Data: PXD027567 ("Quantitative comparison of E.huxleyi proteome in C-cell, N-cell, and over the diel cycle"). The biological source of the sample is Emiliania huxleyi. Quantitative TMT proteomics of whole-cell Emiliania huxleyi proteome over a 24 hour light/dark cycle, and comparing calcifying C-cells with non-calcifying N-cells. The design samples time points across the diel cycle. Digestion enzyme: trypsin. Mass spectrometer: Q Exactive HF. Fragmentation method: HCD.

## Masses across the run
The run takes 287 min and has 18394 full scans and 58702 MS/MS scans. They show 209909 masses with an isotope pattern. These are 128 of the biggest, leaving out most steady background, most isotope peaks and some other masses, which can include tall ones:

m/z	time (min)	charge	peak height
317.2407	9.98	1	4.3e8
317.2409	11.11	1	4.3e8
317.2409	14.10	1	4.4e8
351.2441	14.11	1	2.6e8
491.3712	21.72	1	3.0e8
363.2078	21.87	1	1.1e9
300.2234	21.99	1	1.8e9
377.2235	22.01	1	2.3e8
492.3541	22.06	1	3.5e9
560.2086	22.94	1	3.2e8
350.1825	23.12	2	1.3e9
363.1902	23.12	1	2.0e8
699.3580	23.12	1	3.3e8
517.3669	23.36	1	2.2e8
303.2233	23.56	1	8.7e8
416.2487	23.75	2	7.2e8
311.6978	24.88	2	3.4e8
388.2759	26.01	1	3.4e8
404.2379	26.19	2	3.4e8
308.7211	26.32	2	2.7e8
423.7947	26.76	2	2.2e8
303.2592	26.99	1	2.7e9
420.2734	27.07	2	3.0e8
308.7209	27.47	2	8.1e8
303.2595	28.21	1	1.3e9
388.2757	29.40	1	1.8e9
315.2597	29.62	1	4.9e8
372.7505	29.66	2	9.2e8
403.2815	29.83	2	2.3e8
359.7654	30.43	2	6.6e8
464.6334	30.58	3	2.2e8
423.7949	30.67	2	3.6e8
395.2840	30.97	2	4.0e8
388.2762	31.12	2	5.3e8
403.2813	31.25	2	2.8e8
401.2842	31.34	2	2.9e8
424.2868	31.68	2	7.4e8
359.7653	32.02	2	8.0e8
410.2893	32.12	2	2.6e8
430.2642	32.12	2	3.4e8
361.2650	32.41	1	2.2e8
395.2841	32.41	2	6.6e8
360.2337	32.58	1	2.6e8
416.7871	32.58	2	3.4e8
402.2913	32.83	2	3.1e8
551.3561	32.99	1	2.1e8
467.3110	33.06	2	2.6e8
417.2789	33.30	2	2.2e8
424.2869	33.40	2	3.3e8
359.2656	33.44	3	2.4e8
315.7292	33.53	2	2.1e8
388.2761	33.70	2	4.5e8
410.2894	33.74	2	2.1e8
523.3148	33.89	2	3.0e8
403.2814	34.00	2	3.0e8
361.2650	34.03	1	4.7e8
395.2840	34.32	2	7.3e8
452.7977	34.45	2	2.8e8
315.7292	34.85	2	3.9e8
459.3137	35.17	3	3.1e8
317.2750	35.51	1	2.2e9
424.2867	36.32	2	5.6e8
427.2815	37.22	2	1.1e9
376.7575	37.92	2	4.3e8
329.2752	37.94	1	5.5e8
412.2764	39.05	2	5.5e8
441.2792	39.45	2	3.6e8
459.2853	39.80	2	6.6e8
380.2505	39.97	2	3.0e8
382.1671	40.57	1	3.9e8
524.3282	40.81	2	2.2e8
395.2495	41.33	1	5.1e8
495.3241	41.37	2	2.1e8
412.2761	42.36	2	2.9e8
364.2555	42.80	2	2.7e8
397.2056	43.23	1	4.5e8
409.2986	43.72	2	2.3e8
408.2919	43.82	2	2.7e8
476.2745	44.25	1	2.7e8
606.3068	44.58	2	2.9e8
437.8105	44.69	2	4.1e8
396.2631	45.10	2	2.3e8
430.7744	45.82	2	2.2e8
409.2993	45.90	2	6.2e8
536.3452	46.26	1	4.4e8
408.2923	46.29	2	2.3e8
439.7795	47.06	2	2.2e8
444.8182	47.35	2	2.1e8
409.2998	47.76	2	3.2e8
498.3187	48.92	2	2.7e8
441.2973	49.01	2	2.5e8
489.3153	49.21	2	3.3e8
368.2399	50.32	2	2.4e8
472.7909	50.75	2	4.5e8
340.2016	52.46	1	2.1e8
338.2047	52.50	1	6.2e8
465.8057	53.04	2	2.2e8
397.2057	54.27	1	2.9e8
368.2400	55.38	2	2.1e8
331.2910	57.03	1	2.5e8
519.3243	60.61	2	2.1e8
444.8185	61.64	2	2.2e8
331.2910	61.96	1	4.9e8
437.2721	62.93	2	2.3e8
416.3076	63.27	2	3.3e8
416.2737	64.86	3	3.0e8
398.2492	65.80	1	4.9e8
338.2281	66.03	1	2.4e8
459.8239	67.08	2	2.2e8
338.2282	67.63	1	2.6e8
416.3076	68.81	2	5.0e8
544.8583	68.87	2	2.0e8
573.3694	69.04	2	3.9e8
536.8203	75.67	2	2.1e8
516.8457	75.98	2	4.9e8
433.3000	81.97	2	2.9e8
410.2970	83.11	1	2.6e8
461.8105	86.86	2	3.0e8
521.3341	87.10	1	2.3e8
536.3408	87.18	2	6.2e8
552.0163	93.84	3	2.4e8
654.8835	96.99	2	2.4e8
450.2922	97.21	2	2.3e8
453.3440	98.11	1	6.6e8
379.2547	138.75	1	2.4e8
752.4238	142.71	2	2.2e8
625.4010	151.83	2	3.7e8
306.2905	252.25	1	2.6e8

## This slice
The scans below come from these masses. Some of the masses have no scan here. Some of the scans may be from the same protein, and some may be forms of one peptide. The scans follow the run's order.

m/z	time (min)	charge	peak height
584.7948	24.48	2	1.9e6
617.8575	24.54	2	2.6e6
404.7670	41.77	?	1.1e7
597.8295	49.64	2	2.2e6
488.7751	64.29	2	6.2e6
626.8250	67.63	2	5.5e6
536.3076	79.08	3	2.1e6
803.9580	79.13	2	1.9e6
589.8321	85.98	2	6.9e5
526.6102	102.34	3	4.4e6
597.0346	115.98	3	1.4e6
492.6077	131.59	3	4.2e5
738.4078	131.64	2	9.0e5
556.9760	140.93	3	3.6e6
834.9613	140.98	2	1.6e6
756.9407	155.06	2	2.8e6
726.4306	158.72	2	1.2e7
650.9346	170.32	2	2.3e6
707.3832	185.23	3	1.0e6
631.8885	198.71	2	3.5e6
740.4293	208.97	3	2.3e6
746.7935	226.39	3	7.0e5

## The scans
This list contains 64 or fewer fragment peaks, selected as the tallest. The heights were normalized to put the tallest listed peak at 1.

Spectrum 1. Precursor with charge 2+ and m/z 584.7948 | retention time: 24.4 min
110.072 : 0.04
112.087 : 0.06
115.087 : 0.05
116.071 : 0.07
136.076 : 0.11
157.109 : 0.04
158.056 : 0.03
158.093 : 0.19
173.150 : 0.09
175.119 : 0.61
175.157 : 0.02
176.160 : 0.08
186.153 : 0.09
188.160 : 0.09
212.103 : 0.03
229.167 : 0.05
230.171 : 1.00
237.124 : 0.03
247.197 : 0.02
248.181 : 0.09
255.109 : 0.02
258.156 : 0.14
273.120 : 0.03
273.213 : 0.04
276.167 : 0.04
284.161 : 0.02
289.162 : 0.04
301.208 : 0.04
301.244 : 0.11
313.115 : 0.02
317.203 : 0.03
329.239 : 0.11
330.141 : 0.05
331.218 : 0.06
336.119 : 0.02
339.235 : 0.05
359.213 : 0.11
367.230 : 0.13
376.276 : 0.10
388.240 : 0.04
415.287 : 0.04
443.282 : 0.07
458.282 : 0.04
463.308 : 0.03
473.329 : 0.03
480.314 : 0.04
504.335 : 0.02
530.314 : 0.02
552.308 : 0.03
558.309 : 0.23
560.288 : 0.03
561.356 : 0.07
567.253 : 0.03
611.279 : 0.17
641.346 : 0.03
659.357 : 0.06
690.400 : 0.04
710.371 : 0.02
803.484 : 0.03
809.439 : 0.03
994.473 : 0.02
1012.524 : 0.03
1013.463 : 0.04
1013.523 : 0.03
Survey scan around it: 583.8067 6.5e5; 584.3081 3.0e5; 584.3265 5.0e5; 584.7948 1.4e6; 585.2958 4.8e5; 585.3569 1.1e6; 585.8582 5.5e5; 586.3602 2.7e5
Ions assigned: y1 (175.12); y5 (611.28); b1 (329.24); b2 (443.28); b3 (558.31); b4 (659.36); b7 (994.47); y1-H2O (157.11); y1-NH3 (158.09); y2-NH3 (273.12); y3-NH3 (330.14); b4-H2O (641.35); a1 (301.24); a2 (415.29); a3 (530.31); int(YGD) (336.12); R-NH3 immonium (112.09); Y immonium (136.08); whole tag (230.17)
Peptide matches:
#1 (tmt)-VNDTYGDR, 95%
Source protein: Glycine cleavage system P protein (EHUX00137_LOCUS7302, A0A7S3W3A5)
Probable second peptide in the scan: (tmt)-HIEGGAK(tmt) (2+, m/z 585.36): y1 (376.28); b2 (480.31); y3 (504.34); y4 (561.36); y5 (690.40); y6 (803.48)

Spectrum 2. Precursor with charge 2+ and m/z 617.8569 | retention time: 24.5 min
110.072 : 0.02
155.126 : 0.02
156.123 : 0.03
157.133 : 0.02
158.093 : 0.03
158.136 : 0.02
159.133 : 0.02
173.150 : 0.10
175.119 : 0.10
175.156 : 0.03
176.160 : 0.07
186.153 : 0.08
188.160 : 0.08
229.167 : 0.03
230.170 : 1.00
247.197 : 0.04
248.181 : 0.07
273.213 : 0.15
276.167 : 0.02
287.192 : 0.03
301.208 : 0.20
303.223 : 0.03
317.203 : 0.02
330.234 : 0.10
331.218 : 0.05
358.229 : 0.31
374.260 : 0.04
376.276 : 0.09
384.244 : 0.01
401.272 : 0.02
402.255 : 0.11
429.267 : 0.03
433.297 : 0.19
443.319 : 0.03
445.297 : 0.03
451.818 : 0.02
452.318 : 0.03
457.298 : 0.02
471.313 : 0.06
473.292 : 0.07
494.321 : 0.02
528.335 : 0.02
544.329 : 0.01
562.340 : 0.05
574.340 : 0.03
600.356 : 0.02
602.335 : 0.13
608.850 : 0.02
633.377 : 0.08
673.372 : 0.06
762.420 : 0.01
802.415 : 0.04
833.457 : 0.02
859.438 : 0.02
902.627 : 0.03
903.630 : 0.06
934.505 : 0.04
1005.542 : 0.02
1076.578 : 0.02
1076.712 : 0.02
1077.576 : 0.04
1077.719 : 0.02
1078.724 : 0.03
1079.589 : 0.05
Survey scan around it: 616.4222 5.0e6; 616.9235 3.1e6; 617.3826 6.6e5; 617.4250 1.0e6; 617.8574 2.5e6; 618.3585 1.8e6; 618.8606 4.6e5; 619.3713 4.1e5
Ions assigned: y1 (376.28); y3 (633.38); y4 (762.42); y5 (833.46); y6 (934.51); b1 (301.21); b2 (402.26); b3 (473.29); b4 (602.34); b6 (859.44); b2-H2O (384.24); a1 (273.21); a2 (374.26); a3 (445.30); a4 (574.34); p-H2O++ (608.85); whole tag (230.17)
Peptide matches:
#1 (tmt)-ATAEEQK(tmt), 60%
Source protein: Membrane attack complex/perforin domain-containing protein (EMIHUDRAFT_201992, R1FFI4), if the peptide is right

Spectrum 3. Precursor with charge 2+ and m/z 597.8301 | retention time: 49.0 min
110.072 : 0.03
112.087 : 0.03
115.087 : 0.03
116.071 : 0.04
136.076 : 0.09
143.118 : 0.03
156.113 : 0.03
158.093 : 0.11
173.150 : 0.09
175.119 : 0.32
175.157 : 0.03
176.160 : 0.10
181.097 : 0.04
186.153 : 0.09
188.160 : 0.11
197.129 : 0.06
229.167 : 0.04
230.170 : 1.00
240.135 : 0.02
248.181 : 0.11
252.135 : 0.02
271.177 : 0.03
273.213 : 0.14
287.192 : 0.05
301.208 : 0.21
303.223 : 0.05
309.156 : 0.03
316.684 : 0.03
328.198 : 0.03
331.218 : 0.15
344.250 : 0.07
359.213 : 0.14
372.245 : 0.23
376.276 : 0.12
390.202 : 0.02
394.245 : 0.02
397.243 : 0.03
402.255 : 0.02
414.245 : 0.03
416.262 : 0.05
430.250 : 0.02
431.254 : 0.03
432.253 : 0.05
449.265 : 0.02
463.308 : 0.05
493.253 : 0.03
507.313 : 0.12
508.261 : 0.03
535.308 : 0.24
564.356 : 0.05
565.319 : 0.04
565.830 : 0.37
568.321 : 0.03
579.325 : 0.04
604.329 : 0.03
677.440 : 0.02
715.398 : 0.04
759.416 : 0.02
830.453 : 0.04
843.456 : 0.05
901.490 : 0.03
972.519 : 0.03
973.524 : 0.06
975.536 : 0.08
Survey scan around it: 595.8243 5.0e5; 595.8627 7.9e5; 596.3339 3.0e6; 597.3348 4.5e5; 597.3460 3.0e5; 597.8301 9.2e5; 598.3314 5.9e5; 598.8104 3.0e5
Ions assigned: y1 (175.12); y4 (416.26); b1 (301.21); b2 (372.25); b3 (535.31); y1-NH3 (158.09); y2-NH3 (271.18); y3-NH3 (328.20); y7-CH4SO (759.42); y8-CH4SO (830.45); b5-CH4SO (715.40); b7-CH4SO (843.46); a1 (273.21); a2 (344.25); a3 (507.31); p-CH4SO++ (565.83); R-NH3 immonium (112.09); Y immonium (136.08); whole tag (230.17)
Peptide matches:
#1 (tmt)-AAYPM(ox)AGLR, 65%
Source protein: Glycine cleavage system P protein (EHUX00137_LOCUS7302, A0A7S3W3A5), if the peptide is right

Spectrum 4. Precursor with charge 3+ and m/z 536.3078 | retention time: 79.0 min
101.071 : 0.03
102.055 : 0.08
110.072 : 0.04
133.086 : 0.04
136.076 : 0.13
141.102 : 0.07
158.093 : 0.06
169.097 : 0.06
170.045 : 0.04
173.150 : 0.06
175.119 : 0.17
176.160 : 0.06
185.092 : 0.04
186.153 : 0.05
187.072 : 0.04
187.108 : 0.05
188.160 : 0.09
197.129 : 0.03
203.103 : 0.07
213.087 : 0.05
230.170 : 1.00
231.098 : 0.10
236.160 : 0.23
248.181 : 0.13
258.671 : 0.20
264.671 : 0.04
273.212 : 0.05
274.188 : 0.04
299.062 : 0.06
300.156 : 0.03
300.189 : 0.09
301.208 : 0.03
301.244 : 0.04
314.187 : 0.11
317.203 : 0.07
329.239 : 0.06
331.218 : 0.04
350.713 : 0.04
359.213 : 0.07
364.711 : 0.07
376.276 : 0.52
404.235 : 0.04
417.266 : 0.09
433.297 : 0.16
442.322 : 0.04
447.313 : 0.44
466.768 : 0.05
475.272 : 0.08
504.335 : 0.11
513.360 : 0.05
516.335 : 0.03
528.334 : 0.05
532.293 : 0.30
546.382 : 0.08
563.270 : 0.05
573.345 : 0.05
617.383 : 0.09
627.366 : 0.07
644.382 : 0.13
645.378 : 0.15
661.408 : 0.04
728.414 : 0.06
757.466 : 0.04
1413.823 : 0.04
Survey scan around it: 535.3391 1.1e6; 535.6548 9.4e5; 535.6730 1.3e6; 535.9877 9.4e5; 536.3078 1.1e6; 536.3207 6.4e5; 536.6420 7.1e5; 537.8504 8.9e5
Ions assigned: y1 (376.28); y2 (447.31); y3 (546.38); y4 (661.41); b1 (317.20); b2 (404.24); b3 (475.27); b4 (532.29); b5 (645.38); y4-NH3 (644.38); b5-H2O (627.37); b6-H2O (728.41); a5 (617.38); E immonium (102.06); whole tag (230.17)
Peptide matches:
#1 (tmt)-SSAGITEADVAK(tmt), 99%
Source protein: Glycine cleavage system P protein (EHUX00137_LOCUS7302, A0A7S3W3A5)

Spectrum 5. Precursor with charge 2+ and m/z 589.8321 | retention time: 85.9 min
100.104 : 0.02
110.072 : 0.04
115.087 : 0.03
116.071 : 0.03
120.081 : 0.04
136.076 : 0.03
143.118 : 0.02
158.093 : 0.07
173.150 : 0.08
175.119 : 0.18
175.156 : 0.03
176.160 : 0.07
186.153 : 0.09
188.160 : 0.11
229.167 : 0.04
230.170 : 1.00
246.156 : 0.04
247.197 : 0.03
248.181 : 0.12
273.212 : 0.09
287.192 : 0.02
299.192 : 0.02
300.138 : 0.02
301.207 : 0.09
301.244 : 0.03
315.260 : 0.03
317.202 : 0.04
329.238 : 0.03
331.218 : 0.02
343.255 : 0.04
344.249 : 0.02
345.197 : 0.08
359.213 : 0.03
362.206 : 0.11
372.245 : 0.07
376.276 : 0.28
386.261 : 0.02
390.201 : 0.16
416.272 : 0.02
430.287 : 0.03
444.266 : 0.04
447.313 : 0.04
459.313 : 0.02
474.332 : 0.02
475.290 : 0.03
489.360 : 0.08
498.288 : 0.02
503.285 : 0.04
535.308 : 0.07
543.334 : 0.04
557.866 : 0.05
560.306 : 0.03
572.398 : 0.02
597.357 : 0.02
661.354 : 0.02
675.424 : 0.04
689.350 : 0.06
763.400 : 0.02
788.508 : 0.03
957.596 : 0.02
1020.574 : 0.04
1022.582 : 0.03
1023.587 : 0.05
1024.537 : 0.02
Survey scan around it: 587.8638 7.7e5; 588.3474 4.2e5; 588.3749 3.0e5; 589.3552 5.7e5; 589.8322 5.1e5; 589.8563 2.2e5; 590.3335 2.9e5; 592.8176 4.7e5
Ions assigned: y1 (175.12); b1 (301.21); b2 (372.25); b3 (535.31); b5 (763.40); y1-NH3 (158.09); a1 (273.21); a2 (344.25); Y immonium (136.08); whole tag (230.17)
Peptide matches:
#1 (tmt)-AAYPMAGLR, 60%
Source protein: Glycine cleavage system P protein (EHUX00137_LOCUS7302, A0A7S3W3A5), if the peptide is right

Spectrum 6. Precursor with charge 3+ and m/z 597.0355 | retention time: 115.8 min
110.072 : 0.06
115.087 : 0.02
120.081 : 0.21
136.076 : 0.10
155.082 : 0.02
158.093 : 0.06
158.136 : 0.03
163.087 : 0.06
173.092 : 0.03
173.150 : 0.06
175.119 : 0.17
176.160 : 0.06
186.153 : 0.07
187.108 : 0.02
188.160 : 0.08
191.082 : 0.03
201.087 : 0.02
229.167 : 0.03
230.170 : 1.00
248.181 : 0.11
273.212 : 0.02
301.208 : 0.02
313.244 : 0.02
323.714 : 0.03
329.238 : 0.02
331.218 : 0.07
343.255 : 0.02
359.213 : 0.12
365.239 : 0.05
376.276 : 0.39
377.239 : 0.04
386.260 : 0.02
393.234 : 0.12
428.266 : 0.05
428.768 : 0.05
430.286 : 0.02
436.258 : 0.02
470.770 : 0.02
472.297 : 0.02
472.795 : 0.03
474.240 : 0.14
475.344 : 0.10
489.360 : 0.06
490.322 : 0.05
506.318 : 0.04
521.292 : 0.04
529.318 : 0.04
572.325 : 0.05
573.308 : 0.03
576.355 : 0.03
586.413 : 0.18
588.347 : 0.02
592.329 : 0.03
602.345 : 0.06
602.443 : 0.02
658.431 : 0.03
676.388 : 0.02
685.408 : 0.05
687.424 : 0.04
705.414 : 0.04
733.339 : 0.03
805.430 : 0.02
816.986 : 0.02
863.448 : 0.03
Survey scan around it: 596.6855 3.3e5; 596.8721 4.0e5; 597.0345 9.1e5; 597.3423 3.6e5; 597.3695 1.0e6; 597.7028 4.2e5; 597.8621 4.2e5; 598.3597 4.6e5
Ions assigned: y1 (376.28); y2 (489.36); y3 (586.41); y7++ (658.43); b1 (359.21); b2 (474.24); b3 (573.31); b4 (733.34); b6++ (602.35); a1 (331.22); whole tag (230.17)
Peptide matches:
#1 (tmt)-EDVC(cam)LK(tmt)PLK(tmt), 99%
Source protein: Uncharacterized protein (EHUX00137_LOCUS207, A0A7S3RCK4)

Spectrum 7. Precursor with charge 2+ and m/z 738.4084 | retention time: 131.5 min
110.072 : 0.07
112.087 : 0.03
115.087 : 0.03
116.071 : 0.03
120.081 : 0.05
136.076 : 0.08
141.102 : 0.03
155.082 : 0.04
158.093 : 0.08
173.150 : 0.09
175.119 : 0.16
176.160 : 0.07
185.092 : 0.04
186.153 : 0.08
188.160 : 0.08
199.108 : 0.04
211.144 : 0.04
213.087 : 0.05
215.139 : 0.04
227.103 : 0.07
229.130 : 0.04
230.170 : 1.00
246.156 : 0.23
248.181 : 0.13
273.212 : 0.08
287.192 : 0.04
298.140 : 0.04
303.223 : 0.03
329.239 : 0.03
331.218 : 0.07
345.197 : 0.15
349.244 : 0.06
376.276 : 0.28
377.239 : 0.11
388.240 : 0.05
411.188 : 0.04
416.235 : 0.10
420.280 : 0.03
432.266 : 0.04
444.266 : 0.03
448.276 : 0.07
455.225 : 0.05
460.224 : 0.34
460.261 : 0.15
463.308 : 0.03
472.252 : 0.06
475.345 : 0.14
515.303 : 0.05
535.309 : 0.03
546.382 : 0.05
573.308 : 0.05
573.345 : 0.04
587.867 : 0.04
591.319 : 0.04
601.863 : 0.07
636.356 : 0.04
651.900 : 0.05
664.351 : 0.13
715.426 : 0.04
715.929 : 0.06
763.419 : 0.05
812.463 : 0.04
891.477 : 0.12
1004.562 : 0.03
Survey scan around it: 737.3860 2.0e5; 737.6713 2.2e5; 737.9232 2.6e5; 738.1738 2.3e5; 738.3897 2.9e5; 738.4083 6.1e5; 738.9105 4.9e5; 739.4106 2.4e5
Ions assigned: y1 (175.12); y2 (246.16); y4 (472.25); y7 (812.46); b1 (377.24); b2 (448.28); b3 (535.31); b4 (664.35); b5 (763.42); b6 (891.48); b7 (1004.56); y1-NH3 (158.09); y2-NH3 (229.13); y4-NH3 (455.23); a1 (349.24); a2 (420.28); a4 (636.36); int(PEA) (298.14); R-NH3 immonium (112.09); F immonium (120.08); whole tag (230.17)
Peptide matches:
#1 (tmt)-FASEVQIPEAR, 99%
Source protein: Uncharacterized protein (EMIHUDRAFT_470988, R1BJX5)

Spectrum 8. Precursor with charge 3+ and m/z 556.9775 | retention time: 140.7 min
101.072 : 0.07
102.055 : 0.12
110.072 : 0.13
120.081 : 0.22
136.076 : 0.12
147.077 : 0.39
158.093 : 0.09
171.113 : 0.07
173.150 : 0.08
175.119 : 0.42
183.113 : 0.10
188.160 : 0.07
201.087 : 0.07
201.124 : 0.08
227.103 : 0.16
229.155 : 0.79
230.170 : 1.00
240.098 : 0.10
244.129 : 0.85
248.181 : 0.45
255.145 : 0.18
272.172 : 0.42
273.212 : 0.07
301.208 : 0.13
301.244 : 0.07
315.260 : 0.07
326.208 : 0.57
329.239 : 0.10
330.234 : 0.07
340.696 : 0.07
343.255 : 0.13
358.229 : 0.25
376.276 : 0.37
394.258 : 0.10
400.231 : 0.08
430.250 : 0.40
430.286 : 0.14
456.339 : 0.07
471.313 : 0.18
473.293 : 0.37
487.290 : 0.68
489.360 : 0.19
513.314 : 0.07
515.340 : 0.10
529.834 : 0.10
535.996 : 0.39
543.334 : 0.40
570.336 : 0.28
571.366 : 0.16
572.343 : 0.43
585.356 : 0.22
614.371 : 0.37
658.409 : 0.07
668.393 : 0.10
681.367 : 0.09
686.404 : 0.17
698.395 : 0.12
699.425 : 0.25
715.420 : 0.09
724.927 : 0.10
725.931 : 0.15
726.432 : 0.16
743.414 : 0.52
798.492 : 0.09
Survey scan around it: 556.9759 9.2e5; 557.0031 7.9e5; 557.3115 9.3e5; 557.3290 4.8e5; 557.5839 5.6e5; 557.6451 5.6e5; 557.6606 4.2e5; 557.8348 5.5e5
Ions assigned: y1 (175.12); y2 (272.17); y3 (400.23); y4 (513.31); y5 (570.34); y6 (698.40); b1 (301.21); b2 (430.25); b3 (543.33); b4 (614.37); b5 (743.41); y1-NH3 (158.09); y2-NH3 (255.15); y6-NH3 (681.37); a1 (273.21); a3 (515.34); a5 (715.42); Q immonium (101.07); E immonium (102.06); whole tag (230.17)
Peptide matches:
#1 (tmt)-AEIAEVEQGLQPR, 99%
Source protein: Glycine cleavage system P protein (EHUX00137_LOCUS7302, A0A7S3W3A5)

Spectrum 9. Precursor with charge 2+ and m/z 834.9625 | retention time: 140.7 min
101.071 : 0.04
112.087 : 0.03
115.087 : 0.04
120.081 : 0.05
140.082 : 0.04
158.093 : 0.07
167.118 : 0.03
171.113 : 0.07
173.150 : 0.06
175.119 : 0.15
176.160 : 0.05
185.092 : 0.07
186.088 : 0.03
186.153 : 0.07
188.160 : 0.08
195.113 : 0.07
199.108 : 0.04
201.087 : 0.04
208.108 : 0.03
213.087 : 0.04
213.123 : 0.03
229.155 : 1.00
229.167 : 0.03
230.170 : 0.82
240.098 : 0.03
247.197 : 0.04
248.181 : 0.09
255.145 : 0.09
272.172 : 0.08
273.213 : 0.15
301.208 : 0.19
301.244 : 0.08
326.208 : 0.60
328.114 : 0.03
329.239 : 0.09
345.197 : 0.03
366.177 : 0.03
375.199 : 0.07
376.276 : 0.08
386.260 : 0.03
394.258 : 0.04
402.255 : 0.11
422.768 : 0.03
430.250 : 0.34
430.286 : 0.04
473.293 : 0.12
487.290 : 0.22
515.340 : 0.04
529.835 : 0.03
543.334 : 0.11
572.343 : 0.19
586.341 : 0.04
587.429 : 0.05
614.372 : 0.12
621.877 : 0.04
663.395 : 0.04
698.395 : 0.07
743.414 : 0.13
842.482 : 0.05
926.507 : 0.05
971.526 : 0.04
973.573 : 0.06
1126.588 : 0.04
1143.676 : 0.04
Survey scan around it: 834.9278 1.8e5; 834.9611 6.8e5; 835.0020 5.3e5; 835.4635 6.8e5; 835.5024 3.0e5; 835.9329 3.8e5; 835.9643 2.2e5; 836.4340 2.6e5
The same neutral mass as scan 8, at another charge and at about the same time. Shared peaks include that scan's b1, b2, b3, b4, b5, y1, y2 and y6.
Ions assigned: y1 (175.12); y2 (272.17); y6 (698.40); y8 (926.51); y10 (1126.59); b1 (301.21); b2 (430.25); b3 (543.33); b4 (614.37); b5 (743.41); b6 (842.48); b7 (971.53); y1-NH3 (158.09); y2-NH3 (255.15); a1 (273.21); a2 (402.26); a3 (515.34); Q immonium (101.07); R-NH3 immonium (112.09); whole tag (230.17)
Peptide matches:
#1 (tmt)-AEIAEVEQGLQPR, 99%
Source protein: Glycine cleavage system P protein (EHUX00137_LOCUS7302, A0A7S3W3A5)

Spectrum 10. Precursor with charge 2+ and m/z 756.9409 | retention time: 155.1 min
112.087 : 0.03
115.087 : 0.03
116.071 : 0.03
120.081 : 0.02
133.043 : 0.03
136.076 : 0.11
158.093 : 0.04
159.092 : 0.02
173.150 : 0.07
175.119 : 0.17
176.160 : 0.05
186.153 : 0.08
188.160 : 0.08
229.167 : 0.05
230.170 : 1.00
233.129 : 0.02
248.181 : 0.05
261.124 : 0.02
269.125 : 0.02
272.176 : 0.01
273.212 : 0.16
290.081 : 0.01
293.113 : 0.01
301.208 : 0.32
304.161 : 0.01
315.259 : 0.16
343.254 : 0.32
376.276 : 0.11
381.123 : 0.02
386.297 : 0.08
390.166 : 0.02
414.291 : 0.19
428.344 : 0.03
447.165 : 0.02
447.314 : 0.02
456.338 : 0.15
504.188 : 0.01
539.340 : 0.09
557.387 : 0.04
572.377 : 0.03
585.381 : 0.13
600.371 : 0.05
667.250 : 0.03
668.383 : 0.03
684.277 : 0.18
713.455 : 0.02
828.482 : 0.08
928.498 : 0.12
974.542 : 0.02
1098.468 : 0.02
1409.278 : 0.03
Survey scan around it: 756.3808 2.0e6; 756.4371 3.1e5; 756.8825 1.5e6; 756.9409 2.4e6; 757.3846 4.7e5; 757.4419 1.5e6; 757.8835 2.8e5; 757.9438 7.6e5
Ions assigned: y1 (376.28); y2 (539.34); y3 (668.38); y5 (928.50); b1 (343.25); b2 (456.34); b3 (585.38); b6 (974.54); a1 (315.26); a2 (428.34); a3 (557.39); int(EPY) (390.17); Y immonium (136.08); whole tag (230.17)
Peptide matches:
#1 (tmt)-LLEPYEYK(tmt), 99%
Source protein: Uncharacterized protein (EMIHUDRAFT_446732, R1FPF1)
Probable second peptide in the scan: (tmt)-AIWLDYGC(cam)ER (2+, m/z 756.38): y1 (175.12); y2 (304.16); b2 (414.29); b3 (600.37); y5 (684.28); b4 (713.46); b5 (828.48); y8 (1098.47)

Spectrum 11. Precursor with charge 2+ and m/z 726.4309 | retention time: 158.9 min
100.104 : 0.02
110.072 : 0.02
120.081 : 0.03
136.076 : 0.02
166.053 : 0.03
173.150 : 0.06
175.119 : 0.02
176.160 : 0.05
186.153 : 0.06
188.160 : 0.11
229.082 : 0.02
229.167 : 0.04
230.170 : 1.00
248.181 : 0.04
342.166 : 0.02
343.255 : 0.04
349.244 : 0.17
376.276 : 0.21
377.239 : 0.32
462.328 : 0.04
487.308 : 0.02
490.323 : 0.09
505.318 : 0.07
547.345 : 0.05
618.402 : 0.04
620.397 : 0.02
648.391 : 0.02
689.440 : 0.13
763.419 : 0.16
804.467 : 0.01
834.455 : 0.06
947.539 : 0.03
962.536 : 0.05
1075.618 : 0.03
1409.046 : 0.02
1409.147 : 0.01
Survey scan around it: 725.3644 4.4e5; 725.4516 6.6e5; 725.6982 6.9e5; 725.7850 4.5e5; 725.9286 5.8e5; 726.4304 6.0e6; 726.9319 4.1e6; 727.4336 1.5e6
Ions assigned: no assignments
Peptide matches: none found

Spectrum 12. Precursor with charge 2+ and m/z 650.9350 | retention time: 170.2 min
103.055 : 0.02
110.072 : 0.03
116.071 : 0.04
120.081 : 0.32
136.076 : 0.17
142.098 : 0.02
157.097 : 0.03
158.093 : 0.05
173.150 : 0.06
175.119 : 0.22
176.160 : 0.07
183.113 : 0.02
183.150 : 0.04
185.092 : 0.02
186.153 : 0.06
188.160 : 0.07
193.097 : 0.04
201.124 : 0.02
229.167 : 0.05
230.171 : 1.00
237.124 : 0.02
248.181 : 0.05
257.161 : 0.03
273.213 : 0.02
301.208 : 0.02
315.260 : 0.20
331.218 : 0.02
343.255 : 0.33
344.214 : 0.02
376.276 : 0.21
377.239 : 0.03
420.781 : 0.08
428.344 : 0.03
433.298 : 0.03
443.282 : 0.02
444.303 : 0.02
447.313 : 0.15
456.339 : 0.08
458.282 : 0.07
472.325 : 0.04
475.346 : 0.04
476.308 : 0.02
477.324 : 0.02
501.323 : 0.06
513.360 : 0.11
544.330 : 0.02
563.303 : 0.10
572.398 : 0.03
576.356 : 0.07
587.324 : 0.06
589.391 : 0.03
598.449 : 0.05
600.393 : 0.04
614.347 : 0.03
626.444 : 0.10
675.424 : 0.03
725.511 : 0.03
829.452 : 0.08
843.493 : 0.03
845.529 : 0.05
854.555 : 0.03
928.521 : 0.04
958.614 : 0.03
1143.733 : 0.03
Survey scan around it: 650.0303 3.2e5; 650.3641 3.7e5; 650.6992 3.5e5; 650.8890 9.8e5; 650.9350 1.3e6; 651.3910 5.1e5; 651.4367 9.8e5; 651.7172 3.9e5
Ions assigned: y1 (376.28); y2 (447.31); y3 (576.36); y4 (675.42); y6 (845.53); y7 (958.61); b1 (343.26); b2 (456.34); b3 (513.36); b4 (626.44); b5 (725.51); b6 (854.56); a1 (315.26); a2 (428.34); a4 (598.45); whole tag (230.17)
Peptide matches:
#1 (tmt)-LIGLVEAK(tmt), 99%
Source protein: Uncharacterized protein (EHUX00137_LOCUS207, A0A7S3RCK4)

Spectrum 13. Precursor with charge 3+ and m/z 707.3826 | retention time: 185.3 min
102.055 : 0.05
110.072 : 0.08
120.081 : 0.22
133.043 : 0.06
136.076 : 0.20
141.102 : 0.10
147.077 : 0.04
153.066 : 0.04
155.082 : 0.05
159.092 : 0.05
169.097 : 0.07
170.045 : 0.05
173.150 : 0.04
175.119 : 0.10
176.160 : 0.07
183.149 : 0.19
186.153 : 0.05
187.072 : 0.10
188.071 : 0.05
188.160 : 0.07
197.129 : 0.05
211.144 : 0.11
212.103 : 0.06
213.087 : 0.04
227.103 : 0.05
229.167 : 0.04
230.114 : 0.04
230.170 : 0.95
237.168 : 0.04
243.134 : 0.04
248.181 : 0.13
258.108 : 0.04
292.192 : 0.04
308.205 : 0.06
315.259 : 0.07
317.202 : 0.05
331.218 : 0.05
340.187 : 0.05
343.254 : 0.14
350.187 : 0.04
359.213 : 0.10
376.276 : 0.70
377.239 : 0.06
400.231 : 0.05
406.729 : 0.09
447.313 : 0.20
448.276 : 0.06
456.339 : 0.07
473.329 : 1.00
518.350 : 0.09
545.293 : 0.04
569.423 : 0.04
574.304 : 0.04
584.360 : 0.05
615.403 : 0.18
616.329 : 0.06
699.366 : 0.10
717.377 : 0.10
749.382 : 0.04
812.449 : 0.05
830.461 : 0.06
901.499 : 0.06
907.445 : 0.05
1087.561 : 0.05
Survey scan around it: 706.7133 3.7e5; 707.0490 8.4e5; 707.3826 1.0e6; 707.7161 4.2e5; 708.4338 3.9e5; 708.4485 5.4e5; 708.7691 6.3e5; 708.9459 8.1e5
Ions assigned: y1 (376.28); y2 (473.33); y2++ (237.17); b1 (359.21); b2 (545.29); b3 (616.33); b4 (717.38); b5 (830.46); b6 (901.50); b8 (1087.56); y3-NH3 (584.36); b4-H2O (699.37); b5-H2O (812.45); a1 (331.22); int(AGE) (258.11); E immonium (102.06); C(cam) immonium (133.04); W immonium (159.09); whole tag (230.17)
Peptide matches:
#1 (tmt)-EWATLAGELGC(cam)TQPK(tmt) via the M+1 peak, 99%
Source protein: Uncharacterized protein (EHUX00137_LOCUS207, A0A7S3RCK4)

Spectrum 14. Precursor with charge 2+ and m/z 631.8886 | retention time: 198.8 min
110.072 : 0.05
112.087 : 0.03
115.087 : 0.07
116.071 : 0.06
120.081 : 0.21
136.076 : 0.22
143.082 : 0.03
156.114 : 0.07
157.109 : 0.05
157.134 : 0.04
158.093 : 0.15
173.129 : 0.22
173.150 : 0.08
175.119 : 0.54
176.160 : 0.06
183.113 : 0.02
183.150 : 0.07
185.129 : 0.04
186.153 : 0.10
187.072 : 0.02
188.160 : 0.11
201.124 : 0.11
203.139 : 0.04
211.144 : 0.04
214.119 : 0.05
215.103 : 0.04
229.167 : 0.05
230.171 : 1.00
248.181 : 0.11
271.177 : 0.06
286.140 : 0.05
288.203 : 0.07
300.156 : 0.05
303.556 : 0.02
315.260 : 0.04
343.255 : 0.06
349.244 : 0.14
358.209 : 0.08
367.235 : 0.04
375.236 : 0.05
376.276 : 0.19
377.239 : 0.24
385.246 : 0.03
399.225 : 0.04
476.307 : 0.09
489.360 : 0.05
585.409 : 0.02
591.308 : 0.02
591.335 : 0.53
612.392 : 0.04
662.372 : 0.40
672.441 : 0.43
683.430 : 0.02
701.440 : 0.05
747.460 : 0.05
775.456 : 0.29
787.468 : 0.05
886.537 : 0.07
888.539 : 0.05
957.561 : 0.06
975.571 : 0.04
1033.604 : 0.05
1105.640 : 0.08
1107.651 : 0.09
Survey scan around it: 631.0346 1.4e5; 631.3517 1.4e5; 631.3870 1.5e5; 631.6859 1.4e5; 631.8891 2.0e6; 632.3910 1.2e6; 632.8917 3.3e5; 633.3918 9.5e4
Ions assigned: y1 (175.12); y2 (288.20); y3 (375.24); y6 (672.44); y7 (787.47); y8 (886.54); b1 (377.24); b2 (476.31); b3 (591.34); b4 (662.37); b5 (775.46); b6 (888.54); b7 (975.57); y1-H2O (157.11); y1-NH3 (158.09); y2-NH3 (271.18); y3-NH3 (358.21); b7-H2O (957.56); a1 (349.24); a5 (747.46); int(AL-CO) (157.13); int(IS-CO) (173.13); int(IS-H2O) (183.11); int(AL) (185.13); int(DA) (187.07); int(IS) (201.12); int(VD) (215.10); int(VDA) (286.14); int(DAL) (300.16); int(ALIS) (385.25); int(VDAL) (399.23); R-NH3 immonium (112.09); F immonium (120.08); whole tag (230.17)
Peptide matches:
#1 (tmt)-FVDALISIR, 99%
Source protein: Glycine cleavage system P protein (EHUX00137_LOCUS7302, A0A7S3W3A5)

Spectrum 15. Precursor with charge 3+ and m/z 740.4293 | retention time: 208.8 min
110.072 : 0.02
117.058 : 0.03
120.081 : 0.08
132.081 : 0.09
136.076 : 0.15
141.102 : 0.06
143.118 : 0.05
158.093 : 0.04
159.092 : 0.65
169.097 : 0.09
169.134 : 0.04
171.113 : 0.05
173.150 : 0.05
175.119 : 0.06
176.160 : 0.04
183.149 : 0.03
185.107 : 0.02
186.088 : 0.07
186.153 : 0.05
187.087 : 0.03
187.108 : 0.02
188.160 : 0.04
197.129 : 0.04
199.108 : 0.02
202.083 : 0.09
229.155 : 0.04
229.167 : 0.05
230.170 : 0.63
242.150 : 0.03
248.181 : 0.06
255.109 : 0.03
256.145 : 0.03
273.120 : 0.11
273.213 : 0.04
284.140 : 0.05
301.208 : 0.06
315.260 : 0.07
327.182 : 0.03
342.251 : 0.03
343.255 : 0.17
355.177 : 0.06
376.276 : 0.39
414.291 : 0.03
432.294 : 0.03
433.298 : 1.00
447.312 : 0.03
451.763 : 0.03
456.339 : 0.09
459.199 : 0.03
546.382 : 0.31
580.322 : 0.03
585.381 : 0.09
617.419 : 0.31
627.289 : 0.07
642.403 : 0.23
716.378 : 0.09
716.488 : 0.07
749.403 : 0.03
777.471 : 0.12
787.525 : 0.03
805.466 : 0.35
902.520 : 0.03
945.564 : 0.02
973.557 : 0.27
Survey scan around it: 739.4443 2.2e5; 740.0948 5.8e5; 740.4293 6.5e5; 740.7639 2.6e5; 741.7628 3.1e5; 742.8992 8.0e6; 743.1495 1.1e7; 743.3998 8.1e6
Ions assigned: no assignments
Peptide matches: no peptide assigned

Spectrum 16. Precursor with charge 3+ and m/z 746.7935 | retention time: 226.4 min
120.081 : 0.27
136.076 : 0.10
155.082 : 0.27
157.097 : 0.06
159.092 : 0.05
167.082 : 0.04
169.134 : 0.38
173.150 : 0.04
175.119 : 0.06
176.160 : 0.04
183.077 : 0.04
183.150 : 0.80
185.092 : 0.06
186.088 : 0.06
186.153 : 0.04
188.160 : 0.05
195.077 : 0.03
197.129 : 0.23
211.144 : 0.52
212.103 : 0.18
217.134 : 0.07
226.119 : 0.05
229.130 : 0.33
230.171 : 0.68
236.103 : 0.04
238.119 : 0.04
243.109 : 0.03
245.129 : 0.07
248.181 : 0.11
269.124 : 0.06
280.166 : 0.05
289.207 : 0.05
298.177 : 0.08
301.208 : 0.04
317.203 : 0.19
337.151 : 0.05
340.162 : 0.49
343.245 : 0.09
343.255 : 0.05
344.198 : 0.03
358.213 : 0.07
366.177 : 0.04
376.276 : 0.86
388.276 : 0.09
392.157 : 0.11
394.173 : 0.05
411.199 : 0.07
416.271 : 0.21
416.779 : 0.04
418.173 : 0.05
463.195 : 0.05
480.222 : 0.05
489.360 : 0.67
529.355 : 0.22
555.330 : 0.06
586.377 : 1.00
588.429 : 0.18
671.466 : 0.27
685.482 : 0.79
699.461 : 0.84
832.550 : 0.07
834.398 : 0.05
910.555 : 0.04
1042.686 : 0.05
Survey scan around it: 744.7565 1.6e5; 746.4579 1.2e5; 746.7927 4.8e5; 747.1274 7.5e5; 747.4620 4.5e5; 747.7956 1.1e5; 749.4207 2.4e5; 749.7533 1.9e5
Ions assigned: y1 (376.28); y2 (489.36); y3 (588.43); y4 (685.48); y4++ (343.25); y5 (832.55); y5++ (416.78); y7 (1042.69); b1 (317.20); b2 (416.27); b3 (529.36); b4 (586.38); b5 (699.46); b8 (910.56); a1 (289.21); a2 (388.28); a5 (671.47); int(PG) (155.08); int(SP-CO) (157.10); int(SP-H2O) (167.08); int(PV-CO) (169.13); int(LP-CO) (183.15); int(SP) (185.09); int(GQ) (186.09); int(PV) (197.13); int(LP) (211.14); int(PGG) (212.10); int(FP-CO) (217.13); int(GGQ) (243.11); int(FP) (245.13); int(SPL-H2O) (280.17); int(SPL) (298.18); int(PGGQ) (340.16); int(FPV) (344.20); int(PLF) (358.21); int(PGGQA) (411.20); F immonium (120.08); whole tag (230.17)
Peptide matches:
#1 (tmt)-SVLGLPGGQASPLFPVIK(tmt), 99%
Source protein: Uncharacterized protein (EHUX00137_LOCUS35089, A0A6V2UXD6)

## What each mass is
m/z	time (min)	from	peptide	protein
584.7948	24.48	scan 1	(tmt)-VNDTYGDR	Glycine cleavage system P protein (A0A7S3W3A5)
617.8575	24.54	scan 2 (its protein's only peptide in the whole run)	(tmt)-ATAEEQK(tmt) (uncertain)	Membrane attack complex/perforin domain-containing protein (R1FFI4), if the peptide is right (rests on one peptide)
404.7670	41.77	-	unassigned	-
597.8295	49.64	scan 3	(tmt)-AAYPM(ox)AGLR (uncertain)	Glycine cleavage system P protein (A0A7S3W3A5), if the peptide is right
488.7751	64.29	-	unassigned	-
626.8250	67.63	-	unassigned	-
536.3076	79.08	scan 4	(tmt)-SSAGITEADVAK(tmt)	Glycine cleavage system P protein (A0A7S3W3A5)
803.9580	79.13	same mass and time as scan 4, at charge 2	(tmt)-SSAGITEADVAK(tmt)	Glycine cleavage system P protein (A0A7S3W3A5)
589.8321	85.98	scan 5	(tmt)-AAYPMAGLR (uncertain)	Glycine cleavage system P protein (A0A7S3W3A5), if the peptide is right
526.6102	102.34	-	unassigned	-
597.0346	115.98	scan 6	(tmt)-EDVC(cam)LK(tmt)PLK(tmt)	Uncharacterized protein (A0A7S3RCK4)
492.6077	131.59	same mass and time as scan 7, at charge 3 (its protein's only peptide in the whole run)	(tmt)-FASEVQIPEAR	Uncharacterized protein (R1BJX5) (rests on one peptide)
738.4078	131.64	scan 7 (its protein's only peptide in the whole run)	(tmt)-FASEVQIPEAR	Uncharacterized protein (R1BJX5) (rests on one peptide)
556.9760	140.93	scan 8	(tmt)-AEIAEVEQGLQPR	Glycine cleavage system P protein (A0A7S3W3A5)
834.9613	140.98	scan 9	(tmt)-AEIAEVEQGLQPR	Glycine cleavage system P protein (A0A7S3W3A5)
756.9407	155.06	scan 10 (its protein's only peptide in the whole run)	(tmt)-LLEPYEYK(tmt)	Uncharacterized protein (R1FPF1) (rests on one peptide)
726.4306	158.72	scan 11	unassigned	-
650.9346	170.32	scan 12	(tmt)-LIGLVEAK(tmt)	Uncharacterized protein (A0A7S3RCK4)
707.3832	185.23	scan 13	(tmt)-EWATLAGELGC(cam)TQPK(tmt) via the M+1 peak	Uncharacterized protein (A0A7S3RCK4)
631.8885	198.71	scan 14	(tmt)-FVDALISIR	Glycine cleavage system P protein (A0A7S3W3A5)
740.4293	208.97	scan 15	unassigned	-
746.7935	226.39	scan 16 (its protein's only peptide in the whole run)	(tmt)-SVLGLPGGQASPLFPVIK(tmt)	Uncharacterized protein (A0A6V2UXD6) (rests on one peptide)

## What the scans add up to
- Scans 1, 4, 8, 9 and 14: 4 peptides of Glycine cleavage system P protein (EHUX00137_LOCUS7302, A0A7S3W3A5). These scans cover residues 861-872, 908-929 and 977-984 of its 1007 residues. Scans 3 and 5 may belong here too.
- Scans 6, 12 and 13: 3 peptides of Uncharacterized protein (EHUX00137_LOCUS207, A0A7S3RCK4). These scans cover residues 97-105 and 138-160 of its 204 residues.